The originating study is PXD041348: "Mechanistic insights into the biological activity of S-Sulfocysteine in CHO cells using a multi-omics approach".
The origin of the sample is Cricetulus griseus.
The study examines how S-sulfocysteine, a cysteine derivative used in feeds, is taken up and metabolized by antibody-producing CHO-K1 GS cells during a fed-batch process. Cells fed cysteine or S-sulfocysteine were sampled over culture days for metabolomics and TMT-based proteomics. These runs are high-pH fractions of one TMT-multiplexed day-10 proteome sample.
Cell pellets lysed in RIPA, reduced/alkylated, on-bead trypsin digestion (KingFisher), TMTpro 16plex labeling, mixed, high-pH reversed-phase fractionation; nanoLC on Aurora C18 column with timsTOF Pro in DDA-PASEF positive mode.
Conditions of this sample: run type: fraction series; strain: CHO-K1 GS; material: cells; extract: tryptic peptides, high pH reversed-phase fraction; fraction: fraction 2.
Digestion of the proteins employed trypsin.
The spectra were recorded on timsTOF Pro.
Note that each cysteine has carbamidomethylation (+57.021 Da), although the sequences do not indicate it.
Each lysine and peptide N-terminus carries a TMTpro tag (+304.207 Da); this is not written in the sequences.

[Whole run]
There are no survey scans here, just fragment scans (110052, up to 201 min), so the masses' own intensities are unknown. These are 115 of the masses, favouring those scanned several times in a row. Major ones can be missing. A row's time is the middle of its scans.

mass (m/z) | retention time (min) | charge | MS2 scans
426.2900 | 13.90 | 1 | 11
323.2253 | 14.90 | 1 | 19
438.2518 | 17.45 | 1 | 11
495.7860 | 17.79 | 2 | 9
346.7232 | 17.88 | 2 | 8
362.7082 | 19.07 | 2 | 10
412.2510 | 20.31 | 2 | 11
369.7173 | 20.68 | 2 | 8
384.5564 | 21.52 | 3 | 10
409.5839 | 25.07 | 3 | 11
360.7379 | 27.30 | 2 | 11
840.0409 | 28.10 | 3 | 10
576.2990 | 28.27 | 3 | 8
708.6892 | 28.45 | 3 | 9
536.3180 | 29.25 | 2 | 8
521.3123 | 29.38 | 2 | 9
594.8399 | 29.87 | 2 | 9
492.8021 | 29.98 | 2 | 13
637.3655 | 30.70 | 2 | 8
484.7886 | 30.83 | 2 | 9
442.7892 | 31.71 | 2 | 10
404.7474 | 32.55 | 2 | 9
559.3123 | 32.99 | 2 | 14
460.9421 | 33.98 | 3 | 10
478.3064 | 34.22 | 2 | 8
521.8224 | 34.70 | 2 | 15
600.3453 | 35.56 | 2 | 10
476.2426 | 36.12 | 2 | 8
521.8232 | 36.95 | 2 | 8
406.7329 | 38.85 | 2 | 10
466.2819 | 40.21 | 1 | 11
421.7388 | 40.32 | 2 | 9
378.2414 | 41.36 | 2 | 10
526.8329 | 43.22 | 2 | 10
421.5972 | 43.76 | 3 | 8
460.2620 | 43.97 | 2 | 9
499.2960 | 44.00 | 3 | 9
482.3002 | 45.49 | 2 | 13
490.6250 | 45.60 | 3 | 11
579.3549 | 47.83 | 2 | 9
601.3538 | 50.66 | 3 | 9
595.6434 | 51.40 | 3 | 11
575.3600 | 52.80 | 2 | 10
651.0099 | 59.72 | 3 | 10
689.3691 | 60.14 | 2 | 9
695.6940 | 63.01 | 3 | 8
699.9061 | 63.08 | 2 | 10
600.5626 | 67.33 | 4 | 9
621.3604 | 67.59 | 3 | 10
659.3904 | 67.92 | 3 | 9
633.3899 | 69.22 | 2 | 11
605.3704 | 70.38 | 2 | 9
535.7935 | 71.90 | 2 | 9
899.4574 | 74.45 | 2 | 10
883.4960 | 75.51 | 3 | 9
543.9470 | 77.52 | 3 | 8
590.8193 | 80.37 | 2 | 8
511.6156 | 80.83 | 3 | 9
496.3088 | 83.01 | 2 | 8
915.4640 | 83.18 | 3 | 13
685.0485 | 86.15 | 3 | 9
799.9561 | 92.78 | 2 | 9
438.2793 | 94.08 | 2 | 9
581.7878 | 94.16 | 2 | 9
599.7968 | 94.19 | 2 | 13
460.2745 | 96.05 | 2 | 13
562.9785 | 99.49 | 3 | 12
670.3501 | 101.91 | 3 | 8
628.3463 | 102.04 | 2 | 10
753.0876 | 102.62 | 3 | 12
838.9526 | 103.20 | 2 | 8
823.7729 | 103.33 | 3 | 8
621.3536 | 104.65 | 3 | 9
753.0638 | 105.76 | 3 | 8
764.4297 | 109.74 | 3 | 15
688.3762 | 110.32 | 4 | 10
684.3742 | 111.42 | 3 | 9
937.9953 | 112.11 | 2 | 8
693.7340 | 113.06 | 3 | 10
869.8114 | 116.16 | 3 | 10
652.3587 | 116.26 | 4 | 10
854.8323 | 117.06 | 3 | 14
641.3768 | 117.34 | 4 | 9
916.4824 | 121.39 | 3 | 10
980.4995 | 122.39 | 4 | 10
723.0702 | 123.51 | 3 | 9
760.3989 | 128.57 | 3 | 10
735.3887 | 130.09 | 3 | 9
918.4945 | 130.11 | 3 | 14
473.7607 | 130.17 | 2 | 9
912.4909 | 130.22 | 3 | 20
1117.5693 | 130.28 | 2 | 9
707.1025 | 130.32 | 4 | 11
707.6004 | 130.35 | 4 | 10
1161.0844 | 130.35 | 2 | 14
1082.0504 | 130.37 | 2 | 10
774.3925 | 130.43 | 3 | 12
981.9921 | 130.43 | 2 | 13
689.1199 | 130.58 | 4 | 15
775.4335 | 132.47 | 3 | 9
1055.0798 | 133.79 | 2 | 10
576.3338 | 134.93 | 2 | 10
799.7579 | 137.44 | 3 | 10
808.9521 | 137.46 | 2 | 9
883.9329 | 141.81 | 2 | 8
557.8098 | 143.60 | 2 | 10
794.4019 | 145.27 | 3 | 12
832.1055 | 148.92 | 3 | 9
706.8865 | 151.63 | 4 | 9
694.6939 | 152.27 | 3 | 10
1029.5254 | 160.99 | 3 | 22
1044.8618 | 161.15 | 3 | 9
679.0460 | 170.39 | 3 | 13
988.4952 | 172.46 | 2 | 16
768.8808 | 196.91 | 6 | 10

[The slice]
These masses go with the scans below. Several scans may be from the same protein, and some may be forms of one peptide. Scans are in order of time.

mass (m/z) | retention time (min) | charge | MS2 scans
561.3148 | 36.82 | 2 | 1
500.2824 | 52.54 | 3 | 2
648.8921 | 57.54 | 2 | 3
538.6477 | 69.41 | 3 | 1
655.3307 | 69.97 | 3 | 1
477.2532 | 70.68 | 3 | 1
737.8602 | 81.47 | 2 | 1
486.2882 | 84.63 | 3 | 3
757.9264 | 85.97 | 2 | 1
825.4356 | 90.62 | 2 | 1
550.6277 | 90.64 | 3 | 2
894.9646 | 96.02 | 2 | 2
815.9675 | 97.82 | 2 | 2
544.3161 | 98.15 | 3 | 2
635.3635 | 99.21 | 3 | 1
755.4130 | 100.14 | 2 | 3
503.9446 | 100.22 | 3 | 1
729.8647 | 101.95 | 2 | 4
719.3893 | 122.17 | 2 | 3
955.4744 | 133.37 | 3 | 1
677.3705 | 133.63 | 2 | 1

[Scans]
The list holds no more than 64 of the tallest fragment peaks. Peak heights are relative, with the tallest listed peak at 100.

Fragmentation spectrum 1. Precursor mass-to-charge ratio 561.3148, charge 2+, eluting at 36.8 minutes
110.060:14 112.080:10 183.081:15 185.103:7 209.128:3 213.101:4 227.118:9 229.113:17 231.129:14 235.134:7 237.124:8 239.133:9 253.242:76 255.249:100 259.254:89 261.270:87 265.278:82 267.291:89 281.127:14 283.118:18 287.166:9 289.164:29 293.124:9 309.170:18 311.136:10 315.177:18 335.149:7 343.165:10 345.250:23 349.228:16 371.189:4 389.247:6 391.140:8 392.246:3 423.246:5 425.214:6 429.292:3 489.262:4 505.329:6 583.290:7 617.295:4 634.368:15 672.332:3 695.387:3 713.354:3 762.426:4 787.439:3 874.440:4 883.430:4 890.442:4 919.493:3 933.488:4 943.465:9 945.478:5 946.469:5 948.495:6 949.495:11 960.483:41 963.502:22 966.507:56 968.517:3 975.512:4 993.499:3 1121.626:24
Annotated peaks:
289.164  y2
343.165  y3-NH3
392.246  b1
505.329  b2
617.295  y5
634.368  b3
713.354  y6-NH3
762.426  b4
Interpretation: SLEQANR [probable, 90%]
Source protein: Transcription factor E3 isoform X1 (Tfe3, A0A9J7JT36)

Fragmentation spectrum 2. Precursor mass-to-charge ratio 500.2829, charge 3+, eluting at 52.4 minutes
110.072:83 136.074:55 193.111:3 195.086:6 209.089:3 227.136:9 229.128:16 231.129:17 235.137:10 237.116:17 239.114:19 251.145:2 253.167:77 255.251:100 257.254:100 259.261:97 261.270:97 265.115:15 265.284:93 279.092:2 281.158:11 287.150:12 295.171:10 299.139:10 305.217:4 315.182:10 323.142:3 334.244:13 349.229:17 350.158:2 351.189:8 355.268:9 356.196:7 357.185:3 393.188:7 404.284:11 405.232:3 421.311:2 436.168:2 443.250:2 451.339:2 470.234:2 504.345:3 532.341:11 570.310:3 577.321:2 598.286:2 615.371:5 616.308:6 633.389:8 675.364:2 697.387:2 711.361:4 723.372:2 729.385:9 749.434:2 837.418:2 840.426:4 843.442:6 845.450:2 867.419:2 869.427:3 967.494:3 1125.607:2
Annotated peaks:
110.072  immonium H
305.217  whole tag
356.196  y3-NH3
404.284  b1
470.234  y4-NH3
504.345  a2
532.341  b2
598.286  y5-H2O
615.371  b3-H2O
616.308  y5
633.389  b3
729.385  y6
967.494  y8
Interpretation: VQTHLENPTR [probable, 90%]
Source protein: Transcription factor E3 isoform X1 (Tfe3, A0A9J7JT36)

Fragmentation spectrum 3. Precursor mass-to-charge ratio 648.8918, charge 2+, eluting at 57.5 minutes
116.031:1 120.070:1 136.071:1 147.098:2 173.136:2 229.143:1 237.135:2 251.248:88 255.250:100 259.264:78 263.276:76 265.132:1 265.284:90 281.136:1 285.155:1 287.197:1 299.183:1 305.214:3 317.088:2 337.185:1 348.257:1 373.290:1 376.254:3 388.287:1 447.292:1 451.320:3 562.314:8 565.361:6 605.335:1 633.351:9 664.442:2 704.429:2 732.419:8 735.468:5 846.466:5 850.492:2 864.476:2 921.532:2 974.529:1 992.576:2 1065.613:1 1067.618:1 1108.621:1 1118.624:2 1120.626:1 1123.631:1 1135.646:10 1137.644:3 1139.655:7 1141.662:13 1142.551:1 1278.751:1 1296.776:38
Annotated peaks:
305.214  whole tag
348.257  a1
376.254  b1
447.292  b2
451.320  y1
562.314  b3
565.361  y2
633.351  b4
664.442  y3
704.429  a5
732.419  b5
735.468  y4
846.466  b6
850.492  y5
921.532  y6
1296.776  precursor
Interpretation: AADAVNK [probable, 90%]
Source protein: Sorting nexin-2 (Snx2, A0A9J7FG54)

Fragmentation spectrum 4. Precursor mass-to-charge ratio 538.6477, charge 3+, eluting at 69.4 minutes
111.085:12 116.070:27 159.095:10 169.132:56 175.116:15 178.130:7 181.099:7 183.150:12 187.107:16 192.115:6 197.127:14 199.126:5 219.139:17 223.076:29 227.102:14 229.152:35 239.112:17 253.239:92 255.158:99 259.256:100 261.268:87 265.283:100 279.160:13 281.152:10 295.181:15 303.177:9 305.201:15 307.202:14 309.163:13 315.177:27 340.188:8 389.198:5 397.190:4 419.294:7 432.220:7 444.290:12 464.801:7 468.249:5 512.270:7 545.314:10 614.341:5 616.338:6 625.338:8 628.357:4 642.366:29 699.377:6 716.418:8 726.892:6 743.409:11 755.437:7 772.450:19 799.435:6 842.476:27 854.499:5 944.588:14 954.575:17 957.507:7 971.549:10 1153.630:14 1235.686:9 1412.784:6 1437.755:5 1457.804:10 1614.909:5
Annotated peaks:
175.116  y1
303.177  y2
432.220  y3
545.314  y4
625.338  y5-NH3
642.366  y5
743.409  y6
755.437  b4-NH3
772.450  b4
842.476  y7
854.499  b5-NH3
954.575  b6-H2O
957.507  y8
1153.630  y10
Interpretation: RPVDVTPLEQR [secure, 99%]
Source protein: Coiled-coil domain-containing protein 90B, mitochondrial isoform X1 (Ccdc90b, A0A9J7FM56)

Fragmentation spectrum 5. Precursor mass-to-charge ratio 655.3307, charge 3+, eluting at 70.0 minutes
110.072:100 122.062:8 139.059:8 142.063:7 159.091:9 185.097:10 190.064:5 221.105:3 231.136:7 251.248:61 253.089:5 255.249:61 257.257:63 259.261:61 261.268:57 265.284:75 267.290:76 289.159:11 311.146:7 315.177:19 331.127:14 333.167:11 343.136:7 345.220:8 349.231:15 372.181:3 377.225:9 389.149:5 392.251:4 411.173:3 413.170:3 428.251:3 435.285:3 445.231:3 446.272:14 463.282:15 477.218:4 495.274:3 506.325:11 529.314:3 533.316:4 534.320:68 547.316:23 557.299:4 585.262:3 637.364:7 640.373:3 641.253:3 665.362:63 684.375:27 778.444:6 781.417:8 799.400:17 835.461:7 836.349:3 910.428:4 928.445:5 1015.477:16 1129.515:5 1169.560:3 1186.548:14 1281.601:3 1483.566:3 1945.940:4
Annotated peaks:
110.072  immonium H
392.251  b1
435.285  a2
446.272  y4
463.282  b2
506.325  a3
529.314  y5-H2O
534.320  b3
547.316  y5
585.262  y11-NH3++
637.364  a4
665.362  b4
684.375  y6
778.444  b5
799.400  y7
835.461  b6
910.428  y8-H2O
928.445  y8
1015.477  y9
1129.515  y10
1186.548  y11
1281.601  y12-H2O
Interpretation: SAAMLGNSEDHTALSR [secure, 99%]
Source protein: Sorting nexin-2 (Snx2, A0A9J7FG54)

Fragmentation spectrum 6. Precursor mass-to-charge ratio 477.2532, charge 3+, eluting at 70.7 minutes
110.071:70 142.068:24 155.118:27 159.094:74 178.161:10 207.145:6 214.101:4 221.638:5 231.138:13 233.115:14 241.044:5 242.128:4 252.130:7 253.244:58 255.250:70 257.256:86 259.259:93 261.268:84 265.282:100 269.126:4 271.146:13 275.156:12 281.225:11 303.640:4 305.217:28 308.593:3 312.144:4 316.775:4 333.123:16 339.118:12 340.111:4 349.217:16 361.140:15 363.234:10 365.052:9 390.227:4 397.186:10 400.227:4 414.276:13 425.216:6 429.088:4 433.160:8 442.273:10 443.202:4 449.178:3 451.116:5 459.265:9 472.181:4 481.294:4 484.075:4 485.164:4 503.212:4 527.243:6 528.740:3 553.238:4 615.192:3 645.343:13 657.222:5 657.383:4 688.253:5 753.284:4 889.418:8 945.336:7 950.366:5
Annotated peaks:
110.071  immonium H
159.094  immonium W
221.638  b1++
414.276  a1
442.273  b1
459.265  y4
645.343  y5
889.418  y7
Interpretation: HVDEWNIGR [probable, 90%]
Source protein: Lysine-specific demethylase 4A (Kdm4a, A0A8C2QG96)

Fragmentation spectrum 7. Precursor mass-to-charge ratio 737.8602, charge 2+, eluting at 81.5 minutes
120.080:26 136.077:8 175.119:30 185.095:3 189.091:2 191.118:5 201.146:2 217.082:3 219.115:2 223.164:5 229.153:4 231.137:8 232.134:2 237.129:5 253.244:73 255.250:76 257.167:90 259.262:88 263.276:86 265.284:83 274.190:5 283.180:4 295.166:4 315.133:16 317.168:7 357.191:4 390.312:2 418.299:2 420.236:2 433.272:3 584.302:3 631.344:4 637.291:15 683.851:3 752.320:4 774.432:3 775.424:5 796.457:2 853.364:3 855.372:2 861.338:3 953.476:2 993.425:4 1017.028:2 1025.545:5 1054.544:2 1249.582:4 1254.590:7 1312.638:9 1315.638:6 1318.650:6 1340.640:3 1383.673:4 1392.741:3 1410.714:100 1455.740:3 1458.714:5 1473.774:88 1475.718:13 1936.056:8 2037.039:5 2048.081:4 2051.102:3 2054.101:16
Annotated peaks:
120.080  immonium F
175.119  y1
418.299  b1
637.291  y5
752.320  y6
774.432  b5-CH4SO
853.364  y7
993.425  y9-CH4SO
Interpretation: LGM(ox)TDAFEDR [probable, 90%]
Source protein: Serpin B6 (LOC100760352, A0A8C2M7B0)

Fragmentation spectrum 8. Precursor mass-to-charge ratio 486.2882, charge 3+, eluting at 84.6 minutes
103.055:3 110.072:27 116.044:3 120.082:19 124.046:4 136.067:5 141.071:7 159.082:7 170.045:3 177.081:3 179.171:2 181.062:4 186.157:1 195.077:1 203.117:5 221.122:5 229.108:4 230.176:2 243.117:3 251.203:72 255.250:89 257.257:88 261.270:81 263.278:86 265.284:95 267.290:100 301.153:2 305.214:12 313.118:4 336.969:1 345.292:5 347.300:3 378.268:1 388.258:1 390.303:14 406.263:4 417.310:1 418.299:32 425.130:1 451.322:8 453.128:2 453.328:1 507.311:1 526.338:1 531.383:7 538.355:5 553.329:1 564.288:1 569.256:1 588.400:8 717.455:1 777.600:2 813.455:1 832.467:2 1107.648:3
Annotated peaks:
305.214  whole tag
390.303  a1
418.299  b1
451.322  y1
531.383  b2
538.355  y2
588.400  b3
717.455  b4
832.467  b5
Interpretation: ILGEDSSK [probable, 90%]
Source protein: Serpin B6 (LOC100760352, A0A8C2M7B0)

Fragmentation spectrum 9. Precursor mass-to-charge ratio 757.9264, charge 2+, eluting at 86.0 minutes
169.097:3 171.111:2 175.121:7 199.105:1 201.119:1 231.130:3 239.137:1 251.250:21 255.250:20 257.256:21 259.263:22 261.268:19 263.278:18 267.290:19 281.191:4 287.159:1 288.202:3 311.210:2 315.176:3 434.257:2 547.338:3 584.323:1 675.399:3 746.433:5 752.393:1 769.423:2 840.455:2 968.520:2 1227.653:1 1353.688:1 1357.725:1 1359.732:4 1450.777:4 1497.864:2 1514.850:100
Annotated peaks:
175.121  y1
288.202  y2
434.257  b1
547.338  b2
675.399  b3
746.433  b4
752.393  y7-NH3
769.423  y7
840.455  y8
968.520  y9
1227.653  b9
1514.850  precursor
Interpretation: EIQAPAPTDIR [probable, 90%]
Source protein: U3 small nucleolar RNA-interacting protein 2 (Rrp9, G3H897)

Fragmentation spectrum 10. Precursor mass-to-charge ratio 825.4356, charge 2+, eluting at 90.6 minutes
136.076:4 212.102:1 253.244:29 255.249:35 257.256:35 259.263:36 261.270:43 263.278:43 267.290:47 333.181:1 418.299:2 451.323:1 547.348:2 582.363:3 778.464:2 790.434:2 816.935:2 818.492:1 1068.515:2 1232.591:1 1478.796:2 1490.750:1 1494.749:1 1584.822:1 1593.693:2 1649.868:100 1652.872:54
Annotated peaks:
136.076  immonium Y
418.299  b1
451.323  y1
547.348  b2
582.363  y2
790.434  b4
816.935  precursor-NH3++
1068.515  b6
1232.591  y7
Interpretation: LEENYDMK [probable, 90%]
Source protein: Serpin B6 (LOC100760352, A0A8C2M7B0)

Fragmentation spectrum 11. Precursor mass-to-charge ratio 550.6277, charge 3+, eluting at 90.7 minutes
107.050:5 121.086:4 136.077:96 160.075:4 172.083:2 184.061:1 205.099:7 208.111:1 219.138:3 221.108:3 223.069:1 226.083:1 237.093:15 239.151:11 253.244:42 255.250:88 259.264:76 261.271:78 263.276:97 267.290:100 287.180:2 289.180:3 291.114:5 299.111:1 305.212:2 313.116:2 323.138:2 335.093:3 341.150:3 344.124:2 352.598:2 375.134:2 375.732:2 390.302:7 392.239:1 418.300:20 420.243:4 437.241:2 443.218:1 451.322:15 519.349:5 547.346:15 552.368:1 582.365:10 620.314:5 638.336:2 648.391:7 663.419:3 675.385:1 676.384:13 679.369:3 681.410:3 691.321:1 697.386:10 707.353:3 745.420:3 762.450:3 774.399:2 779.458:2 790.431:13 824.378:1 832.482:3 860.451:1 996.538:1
The same neutral mass as scan 10, in a different charge state and at about the same time. Shared peaks include scan 10's b1, b2, b4, y1 and y2.
Annotated peaks:
136.077  immonium Y
390.302  a1
418.300  b1
451.322  y1
519.349  a2
547.346  b2
582.365  y2
648.391  a3
676.384  b3
679.369  y3-H2O
697.386  y3
790.431  b4
860.451  y4
Interpretation: LEENYDMK [secure, 99%]
Source protein: Serpin B6 (LOC100760352, A0A8C2M7B0)

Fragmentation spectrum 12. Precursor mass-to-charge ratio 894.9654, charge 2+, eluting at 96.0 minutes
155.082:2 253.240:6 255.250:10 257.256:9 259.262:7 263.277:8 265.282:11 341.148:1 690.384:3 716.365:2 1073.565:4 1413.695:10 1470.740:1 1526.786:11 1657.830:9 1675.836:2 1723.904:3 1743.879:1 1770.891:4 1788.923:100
Annotated peaks: -
Interpretation: unassigned

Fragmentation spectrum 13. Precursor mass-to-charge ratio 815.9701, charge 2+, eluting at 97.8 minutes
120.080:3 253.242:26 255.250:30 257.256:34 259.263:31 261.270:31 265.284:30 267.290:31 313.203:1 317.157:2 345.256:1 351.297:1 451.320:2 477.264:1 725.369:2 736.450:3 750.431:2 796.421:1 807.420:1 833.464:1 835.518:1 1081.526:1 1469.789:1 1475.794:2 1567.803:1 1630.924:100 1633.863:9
Annotated peaks:
120.080  immonium F
451.320  y1
477.264  b2
725.369  b4
736.450  y4
796.421  b5
835.518  y5
1630.924  precursor
Interpretation: GDTFAVGEVK [probable, 90%]
Source protein: DNA topoisomerase (Top3b, G3HFY0)

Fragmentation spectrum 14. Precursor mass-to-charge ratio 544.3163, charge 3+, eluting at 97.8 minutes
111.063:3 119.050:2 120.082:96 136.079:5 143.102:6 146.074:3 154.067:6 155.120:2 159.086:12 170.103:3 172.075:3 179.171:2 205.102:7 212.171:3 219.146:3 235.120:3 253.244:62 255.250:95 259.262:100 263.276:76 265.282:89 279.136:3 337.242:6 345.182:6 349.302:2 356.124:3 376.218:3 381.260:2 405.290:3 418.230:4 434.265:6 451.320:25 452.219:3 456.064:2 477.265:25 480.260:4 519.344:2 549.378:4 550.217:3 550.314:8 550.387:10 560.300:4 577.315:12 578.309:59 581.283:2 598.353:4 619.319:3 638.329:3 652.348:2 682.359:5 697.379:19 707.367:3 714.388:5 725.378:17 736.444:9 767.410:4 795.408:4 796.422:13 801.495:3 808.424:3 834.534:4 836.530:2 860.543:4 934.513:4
Same neutral mass as scan 13, at another charge and at about the same time. Shared peaks include that scan's b2, b4, b5, y1 and y4.
Annotated peaks:
120.082  immonium F
451.320  y1
477.265  b2
550.314  a3
550.387  y2
560.300  b3-H2O
578.309  b3
697.379  a4
707.367  b4-H2O
725.378  b4
736.444  y4
796.422  b5
Interpretation: GDTFAVGEVK [secure, 99%]
Source protein: DNA topoisomerase (Top3b, G3HFY0)

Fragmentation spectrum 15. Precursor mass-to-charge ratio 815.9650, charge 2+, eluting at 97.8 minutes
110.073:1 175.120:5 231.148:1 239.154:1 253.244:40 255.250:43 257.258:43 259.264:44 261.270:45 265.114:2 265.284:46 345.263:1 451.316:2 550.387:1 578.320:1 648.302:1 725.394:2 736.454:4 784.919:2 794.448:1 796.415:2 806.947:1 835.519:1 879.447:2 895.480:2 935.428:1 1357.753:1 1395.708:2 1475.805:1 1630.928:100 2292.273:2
The same precursor as scan 13 and at about the same time. Shared peaks include scan 13's b5, y1, y4 and y5.
Annotated peaks:
451.316  y1
550.387  y2
578.320  b3
736.454  y4
796.415  b5
806.947  precursor-H2O++
835.519  y5
895.480  b6
1630.928  precursor
Interpretation: GDTFAVGEVK [probable, 90%]
Source protein: DNA topoisomerase (Top3b, G3HFY0)

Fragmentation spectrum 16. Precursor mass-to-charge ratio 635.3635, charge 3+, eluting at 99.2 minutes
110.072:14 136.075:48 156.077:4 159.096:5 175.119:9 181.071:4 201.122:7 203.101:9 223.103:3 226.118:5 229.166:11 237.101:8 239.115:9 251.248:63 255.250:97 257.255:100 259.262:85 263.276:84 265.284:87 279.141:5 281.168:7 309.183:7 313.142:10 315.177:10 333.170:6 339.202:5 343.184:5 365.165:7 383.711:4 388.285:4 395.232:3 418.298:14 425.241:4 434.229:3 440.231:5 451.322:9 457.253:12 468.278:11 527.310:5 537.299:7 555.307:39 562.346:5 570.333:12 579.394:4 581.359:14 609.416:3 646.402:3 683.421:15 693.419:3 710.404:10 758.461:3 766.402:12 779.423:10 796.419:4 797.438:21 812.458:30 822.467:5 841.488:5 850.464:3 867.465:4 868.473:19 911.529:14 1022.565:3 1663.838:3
Annotated peaks:
136.075  immonium Y
418.298  b1
451.322  y1
562.346  y2-NH3
581.359  b2
693.419  y3
710.404  b3
779.423  b4-H2O
797.438  b4
822.467  y4
850.464  b5-H2O
868.473  b5
Interpretation: LYESALTENQK [probable, 90%]
Source protein: Protein phosphatase 1 regulatory subunit (Ppp1r12b, A0A9J7G1B2)
Another precursor seems to contribute: YSPNTQVEILPQGR [z=3] - y1 175.119, y4 457.253, b2 555.307, y5 570.333, y6 683.421, b4 766.402, y7 812.458, y8 911.529

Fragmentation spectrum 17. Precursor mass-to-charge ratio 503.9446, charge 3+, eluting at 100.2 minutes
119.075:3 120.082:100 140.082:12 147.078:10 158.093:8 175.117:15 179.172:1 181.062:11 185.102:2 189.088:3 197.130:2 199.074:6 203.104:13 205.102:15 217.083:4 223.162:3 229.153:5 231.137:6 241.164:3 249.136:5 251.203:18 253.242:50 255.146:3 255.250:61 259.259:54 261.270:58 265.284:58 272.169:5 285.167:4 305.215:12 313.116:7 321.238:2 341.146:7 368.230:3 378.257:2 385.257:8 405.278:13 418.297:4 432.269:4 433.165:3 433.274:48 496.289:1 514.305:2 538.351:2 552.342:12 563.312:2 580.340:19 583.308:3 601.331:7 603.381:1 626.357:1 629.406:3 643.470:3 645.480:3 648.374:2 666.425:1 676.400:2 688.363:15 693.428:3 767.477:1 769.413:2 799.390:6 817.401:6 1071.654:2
Annotated peaks:
120.082  immonium F
158.093  y1-NH3
175.117  y1
249.136  y4-NH3++
255.146  y2-NH3
272.169  y2
305.215  whole tag
368.230  y3-NH3
385.257  y3
405.278  a1
433.274  b1
496.289  y4-H2O
514.305  y4
552.342  a2
563.312  b2-NH3
580.340  b2
601.331  y5
676.400  b3-NH3
688.363  y6
693.428  b3
799.390  y7-H2O
817.401  y7
Interpretation: QFLESSELPR [secure, 99%]
Source protein: Sorting nexin-2 (Snx2, A0A9J7FG54)

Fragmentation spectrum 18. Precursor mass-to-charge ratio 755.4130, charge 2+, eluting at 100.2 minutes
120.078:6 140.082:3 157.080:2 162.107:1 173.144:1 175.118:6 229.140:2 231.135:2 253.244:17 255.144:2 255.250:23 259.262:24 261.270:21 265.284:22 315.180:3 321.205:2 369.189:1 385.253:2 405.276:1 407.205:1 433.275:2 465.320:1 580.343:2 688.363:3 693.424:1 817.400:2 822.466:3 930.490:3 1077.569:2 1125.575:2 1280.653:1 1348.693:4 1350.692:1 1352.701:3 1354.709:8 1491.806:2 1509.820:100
Same neutral mass as scan 17, in a different charge state and at about the same time. Recurring here: scan 17's b1, b2, b3, y1, y3, y6 and y7.
Annotated peaks:
120.078  immonium F
175.118  y1
255.144  y2-NH3
385.253  y3
405.276  a1
433.275  b1
580.343  b2
688.363  y6
693.424  b3
817.400  y7
822.466  b4
930.490  y8
1077.569  y9
1125.575  b7
1509.820  precursor
Interpretation: QFLESSELPR [probable, 90%]
Source protein: Sorting nexin-2 (Snx2, A0A9J7FG54)

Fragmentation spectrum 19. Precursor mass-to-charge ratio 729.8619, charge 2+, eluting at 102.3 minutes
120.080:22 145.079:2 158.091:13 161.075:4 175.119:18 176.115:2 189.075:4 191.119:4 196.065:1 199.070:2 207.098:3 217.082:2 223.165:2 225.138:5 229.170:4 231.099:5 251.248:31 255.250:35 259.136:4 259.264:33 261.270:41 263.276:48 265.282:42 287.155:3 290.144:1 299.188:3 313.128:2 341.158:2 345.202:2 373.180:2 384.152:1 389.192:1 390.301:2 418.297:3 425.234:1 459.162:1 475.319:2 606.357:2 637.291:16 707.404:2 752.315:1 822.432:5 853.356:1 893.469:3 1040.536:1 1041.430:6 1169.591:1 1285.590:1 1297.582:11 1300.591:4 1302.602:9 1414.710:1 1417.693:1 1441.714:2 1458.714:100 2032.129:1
Relative to scan 7, this peptide measures about 16.00 Da lighter. Shared peaks include that scan's b1, y1, y5, y6 and y7.
Annotated peaks:
120.080  immonium F
158.091  y1-NH3
175.119  y1
290.144  y2
390.301  a1
418.297  b1
475.319  b2
606.357  b3
637.291  y5
707.404  b4
752.315  y6
822.432  b5
853.356  y7
893.469  b6
1040.536  b7
1041.430  y9
1169.591  b8
1458.714  precursor
Interpretation: LGMTDAFEDR [secure, 99%]
Source protein: Serpin B6 (LOC100760352, A0A8C2M7B0)

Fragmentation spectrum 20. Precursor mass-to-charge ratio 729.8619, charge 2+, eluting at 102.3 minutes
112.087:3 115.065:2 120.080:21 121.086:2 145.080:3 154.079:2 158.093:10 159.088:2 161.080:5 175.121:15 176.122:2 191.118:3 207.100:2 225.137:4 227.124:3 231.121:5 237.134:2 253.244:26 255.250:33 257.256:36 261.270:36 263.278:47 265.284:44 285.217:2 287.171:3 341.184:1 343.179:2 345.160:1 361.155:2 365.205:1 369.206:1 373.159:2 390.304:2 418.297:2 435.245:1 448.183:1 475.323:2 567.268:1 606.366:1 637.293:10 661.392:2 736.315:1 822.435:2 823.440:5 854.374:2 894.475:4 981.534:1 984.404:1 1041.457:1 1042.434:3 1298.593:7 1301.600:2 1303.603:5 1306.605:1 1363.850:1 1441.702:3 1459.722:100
Same precursor as scan 19 and at about the same time. Shared peaks include scan 19's b1, b2, b3, b5, y1 and y5.
Annotated peaks:
112.087  immonium R-NH3
120.080  immonium F
158.093  y1-NH3
175.121  y1
176.122  y1 isotope
390.304  a1
418.297  b1
475.323  b2
606.366  b3
637.293  y5
822.435  b5
984.404  y8
Interpretation: LGMTDAFEDR [probable, 90%]
Source protein: Serpin B6 (LOC100760352, A0A8C2M7B0)

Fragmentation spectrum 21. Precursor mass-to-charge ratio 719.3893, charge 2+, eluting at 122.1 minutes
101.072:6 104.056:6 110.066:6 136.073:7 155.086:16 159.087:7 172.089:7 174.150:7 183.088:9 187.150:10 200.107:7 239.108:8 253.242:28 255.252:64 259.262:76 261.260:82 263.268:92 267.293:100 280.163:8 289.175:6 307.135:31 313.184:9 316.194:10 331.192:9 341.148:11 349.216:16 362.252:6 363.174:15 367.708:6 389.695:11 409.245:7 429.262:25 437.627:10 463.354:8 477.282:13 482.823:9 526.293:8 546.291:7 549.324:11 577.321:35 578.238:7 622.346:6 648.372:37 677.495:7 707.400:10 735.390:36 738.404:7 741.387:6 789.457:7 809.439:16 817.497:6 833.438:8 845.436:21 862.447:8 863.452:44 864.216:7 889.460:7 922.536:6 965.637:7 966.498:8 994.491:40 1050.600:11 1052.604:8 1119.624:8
Annotated peaks:
313.184  y3-H2O
331.192  y3
549.324  a3
577.321  b3
648.372  b4
707.400  a5
735.390  b5
845.436  b6-H2O
863.452  b6
966.498  a7
994.491  b7
Interpretation: GNTASQMIQAL [secure, 99%]
Source protein: Serpin B6 (LOC100760352, A0A8C2M7B0)

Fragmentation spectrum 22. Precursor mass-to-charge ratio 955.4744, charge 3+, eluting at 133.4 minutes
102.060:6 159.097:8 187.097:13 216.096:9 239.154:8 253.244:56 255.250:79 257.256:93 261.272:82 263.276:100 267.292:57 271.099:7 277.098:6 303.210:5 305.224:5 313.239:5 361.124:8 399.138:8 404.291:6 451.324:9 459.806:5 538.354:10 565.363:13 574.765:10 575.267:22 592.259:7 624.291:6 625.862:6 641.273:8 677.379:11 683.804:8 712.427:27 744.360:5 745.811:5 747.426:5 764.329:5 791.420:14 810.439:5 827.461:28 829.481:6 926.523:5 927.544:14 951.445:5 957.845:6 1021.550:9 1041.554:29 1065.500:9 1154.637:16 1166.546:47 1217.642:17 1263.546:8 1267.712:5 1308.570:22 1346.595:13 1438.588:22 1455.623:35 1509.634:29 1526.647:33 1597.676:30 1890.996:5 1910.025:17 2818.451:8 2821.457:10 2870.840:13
Annotated peaks:
451.324  y1
565.363  y2
625.862  y8-NH3++
677.379  b4
712.427  y3
791.420  b5
810.439  y4-NH3
827.461  y4
926.523  y5
951.445  b6
1041.554  y6
1065.500  b7
1154.637  y7
1166.546  b8
1267.712  y8
1308.570  b9-H2O
1438.588  b10-NH3
1455.623  b10
1509.634  b11-NH3
1526.647  b11
1597.676  b12
Interpretation: VSADNCNTCEAALLDVDFNK [secure, 99%]
Source protein: DNA topoisomerase (Top3b, G3HFY0)

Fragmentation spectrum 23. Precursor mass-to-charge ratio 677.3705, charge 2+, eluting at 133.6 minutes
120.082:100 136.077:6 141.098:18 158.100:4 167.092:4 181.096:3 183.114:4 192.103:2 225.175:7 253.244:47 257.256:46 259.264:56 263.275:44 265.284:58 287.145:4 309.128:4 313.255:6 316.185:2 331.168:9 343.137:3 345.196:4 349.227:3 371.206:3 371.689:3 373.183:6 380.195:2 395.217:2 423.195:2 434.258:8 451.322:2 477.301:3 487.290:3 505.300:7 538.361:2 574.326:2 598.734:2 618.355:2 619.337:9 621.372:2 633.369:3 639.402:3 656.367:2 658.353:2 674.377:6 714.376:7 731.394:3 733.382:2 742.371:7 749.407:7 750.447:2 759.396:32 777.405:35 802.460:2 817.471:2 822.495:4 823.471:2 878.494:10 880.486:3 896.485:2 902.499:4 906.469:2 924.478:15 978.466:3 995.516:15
Annotated peaks:
120.082  immonium F
434.258  b1
477.301  a2
487.290  b2-H2O
505.300  b2
619.337  b3
658.353  b4-H2O
759.396  b5-H2O
777.405  b5
896.485  a6
906.469  b6-H2O
924.478  b6
995.516  b7
Interpretation: EANGTFALNL [secure, 98%]
Source protein: Serpin B6 (LOC100760352, A0A8C2M7B0)

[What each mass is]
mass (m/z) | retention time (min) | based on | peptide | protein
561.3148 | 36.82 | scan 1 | SLEQANR | Tfe3
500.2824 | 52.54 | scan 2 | VQTHLENPTR | Tfe3
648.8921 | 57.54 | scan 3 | AADAVNK | Snx2
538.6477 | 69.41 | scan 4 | RPVDVTPLEQR | Ccdc90b
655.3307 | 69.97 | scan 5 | SAAMLGNSEDHTALSR | Snx2
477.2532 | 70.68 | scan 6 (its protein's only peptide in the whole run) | HVDEWNIGR | Kdm4a (rests on one peptide)
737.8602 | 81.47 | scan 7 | LGM(ox)TDAFEDR | Serpin B6 (A0A8C2M7B0)
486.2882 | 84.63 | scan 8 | ILGEDSSK | Serpin B6 (A0A8C2M7B0)
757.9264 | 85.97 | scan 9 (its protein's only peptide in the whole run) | EIQAPAPTDIR | Rrp9 (rests on one peptide)
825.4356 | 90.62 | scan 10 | LEENYDMK | Serpin B6 (A0A8C2M7B0)
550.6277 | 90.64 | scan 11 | LEENYDMK | Serpin B6 (A0A8C2M7B0)
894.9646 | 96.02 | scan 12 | unknown | -
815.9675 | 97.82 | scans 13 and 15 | GDTFAVGEVK | Top3b
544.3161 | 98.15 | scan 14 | GDTFAVGEVK | Top3b
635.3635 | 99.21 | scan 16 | LYESALTENQK | Ppp1r12b
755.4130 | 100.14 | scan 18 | QFLESSELPR | Snx2
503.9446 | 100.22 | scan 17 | QFLESSELPR | Snx2
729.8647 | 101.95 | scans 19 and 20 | LGMTDAFEDR | Serpin B6 (A0A8C2M7B0)
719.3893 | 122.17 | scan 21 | GNTASQMIQAL | Serpin B6 (A0A8C2M7B0)
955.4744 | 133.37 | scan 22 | VSADNCNTCEAALLDVDFNK | Top3b
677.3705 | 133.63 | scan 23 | EANGTFALNL | Serpin B6 (A0A8C2M7B0)

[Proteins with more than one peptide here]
- Scans 1 and 2: 2 peptides of Transcription factor E3 isoform X1 (Tfe3, A0A9J7JT36). These scans cover residues 179-188 and 421-427 of its 580 residues.
- Scans 3, 5, 17 and 18: 3 peptides of Sorting nexin-2 (Snx2, A0A9J7FG54). These scans cover residues 260-269, 288-294 and 347-362 of its 519 residues.
- Scans 7, 8, 10, 11, 19, 20, 21 and 23: 5 peptides of Serpin B6 (LOC100760352, A0A8C2M7B0). These scans cover residues 27-36, 39-46, 68-78, 299-306 and 312-321 of its 399 residues.
- Scans 13, 14, 15 and 22: 2 peptides of DNA topoisomerase (Top3b, G3HFY0). These scans cover residues 473-482 and 766-785 of its 862 residues.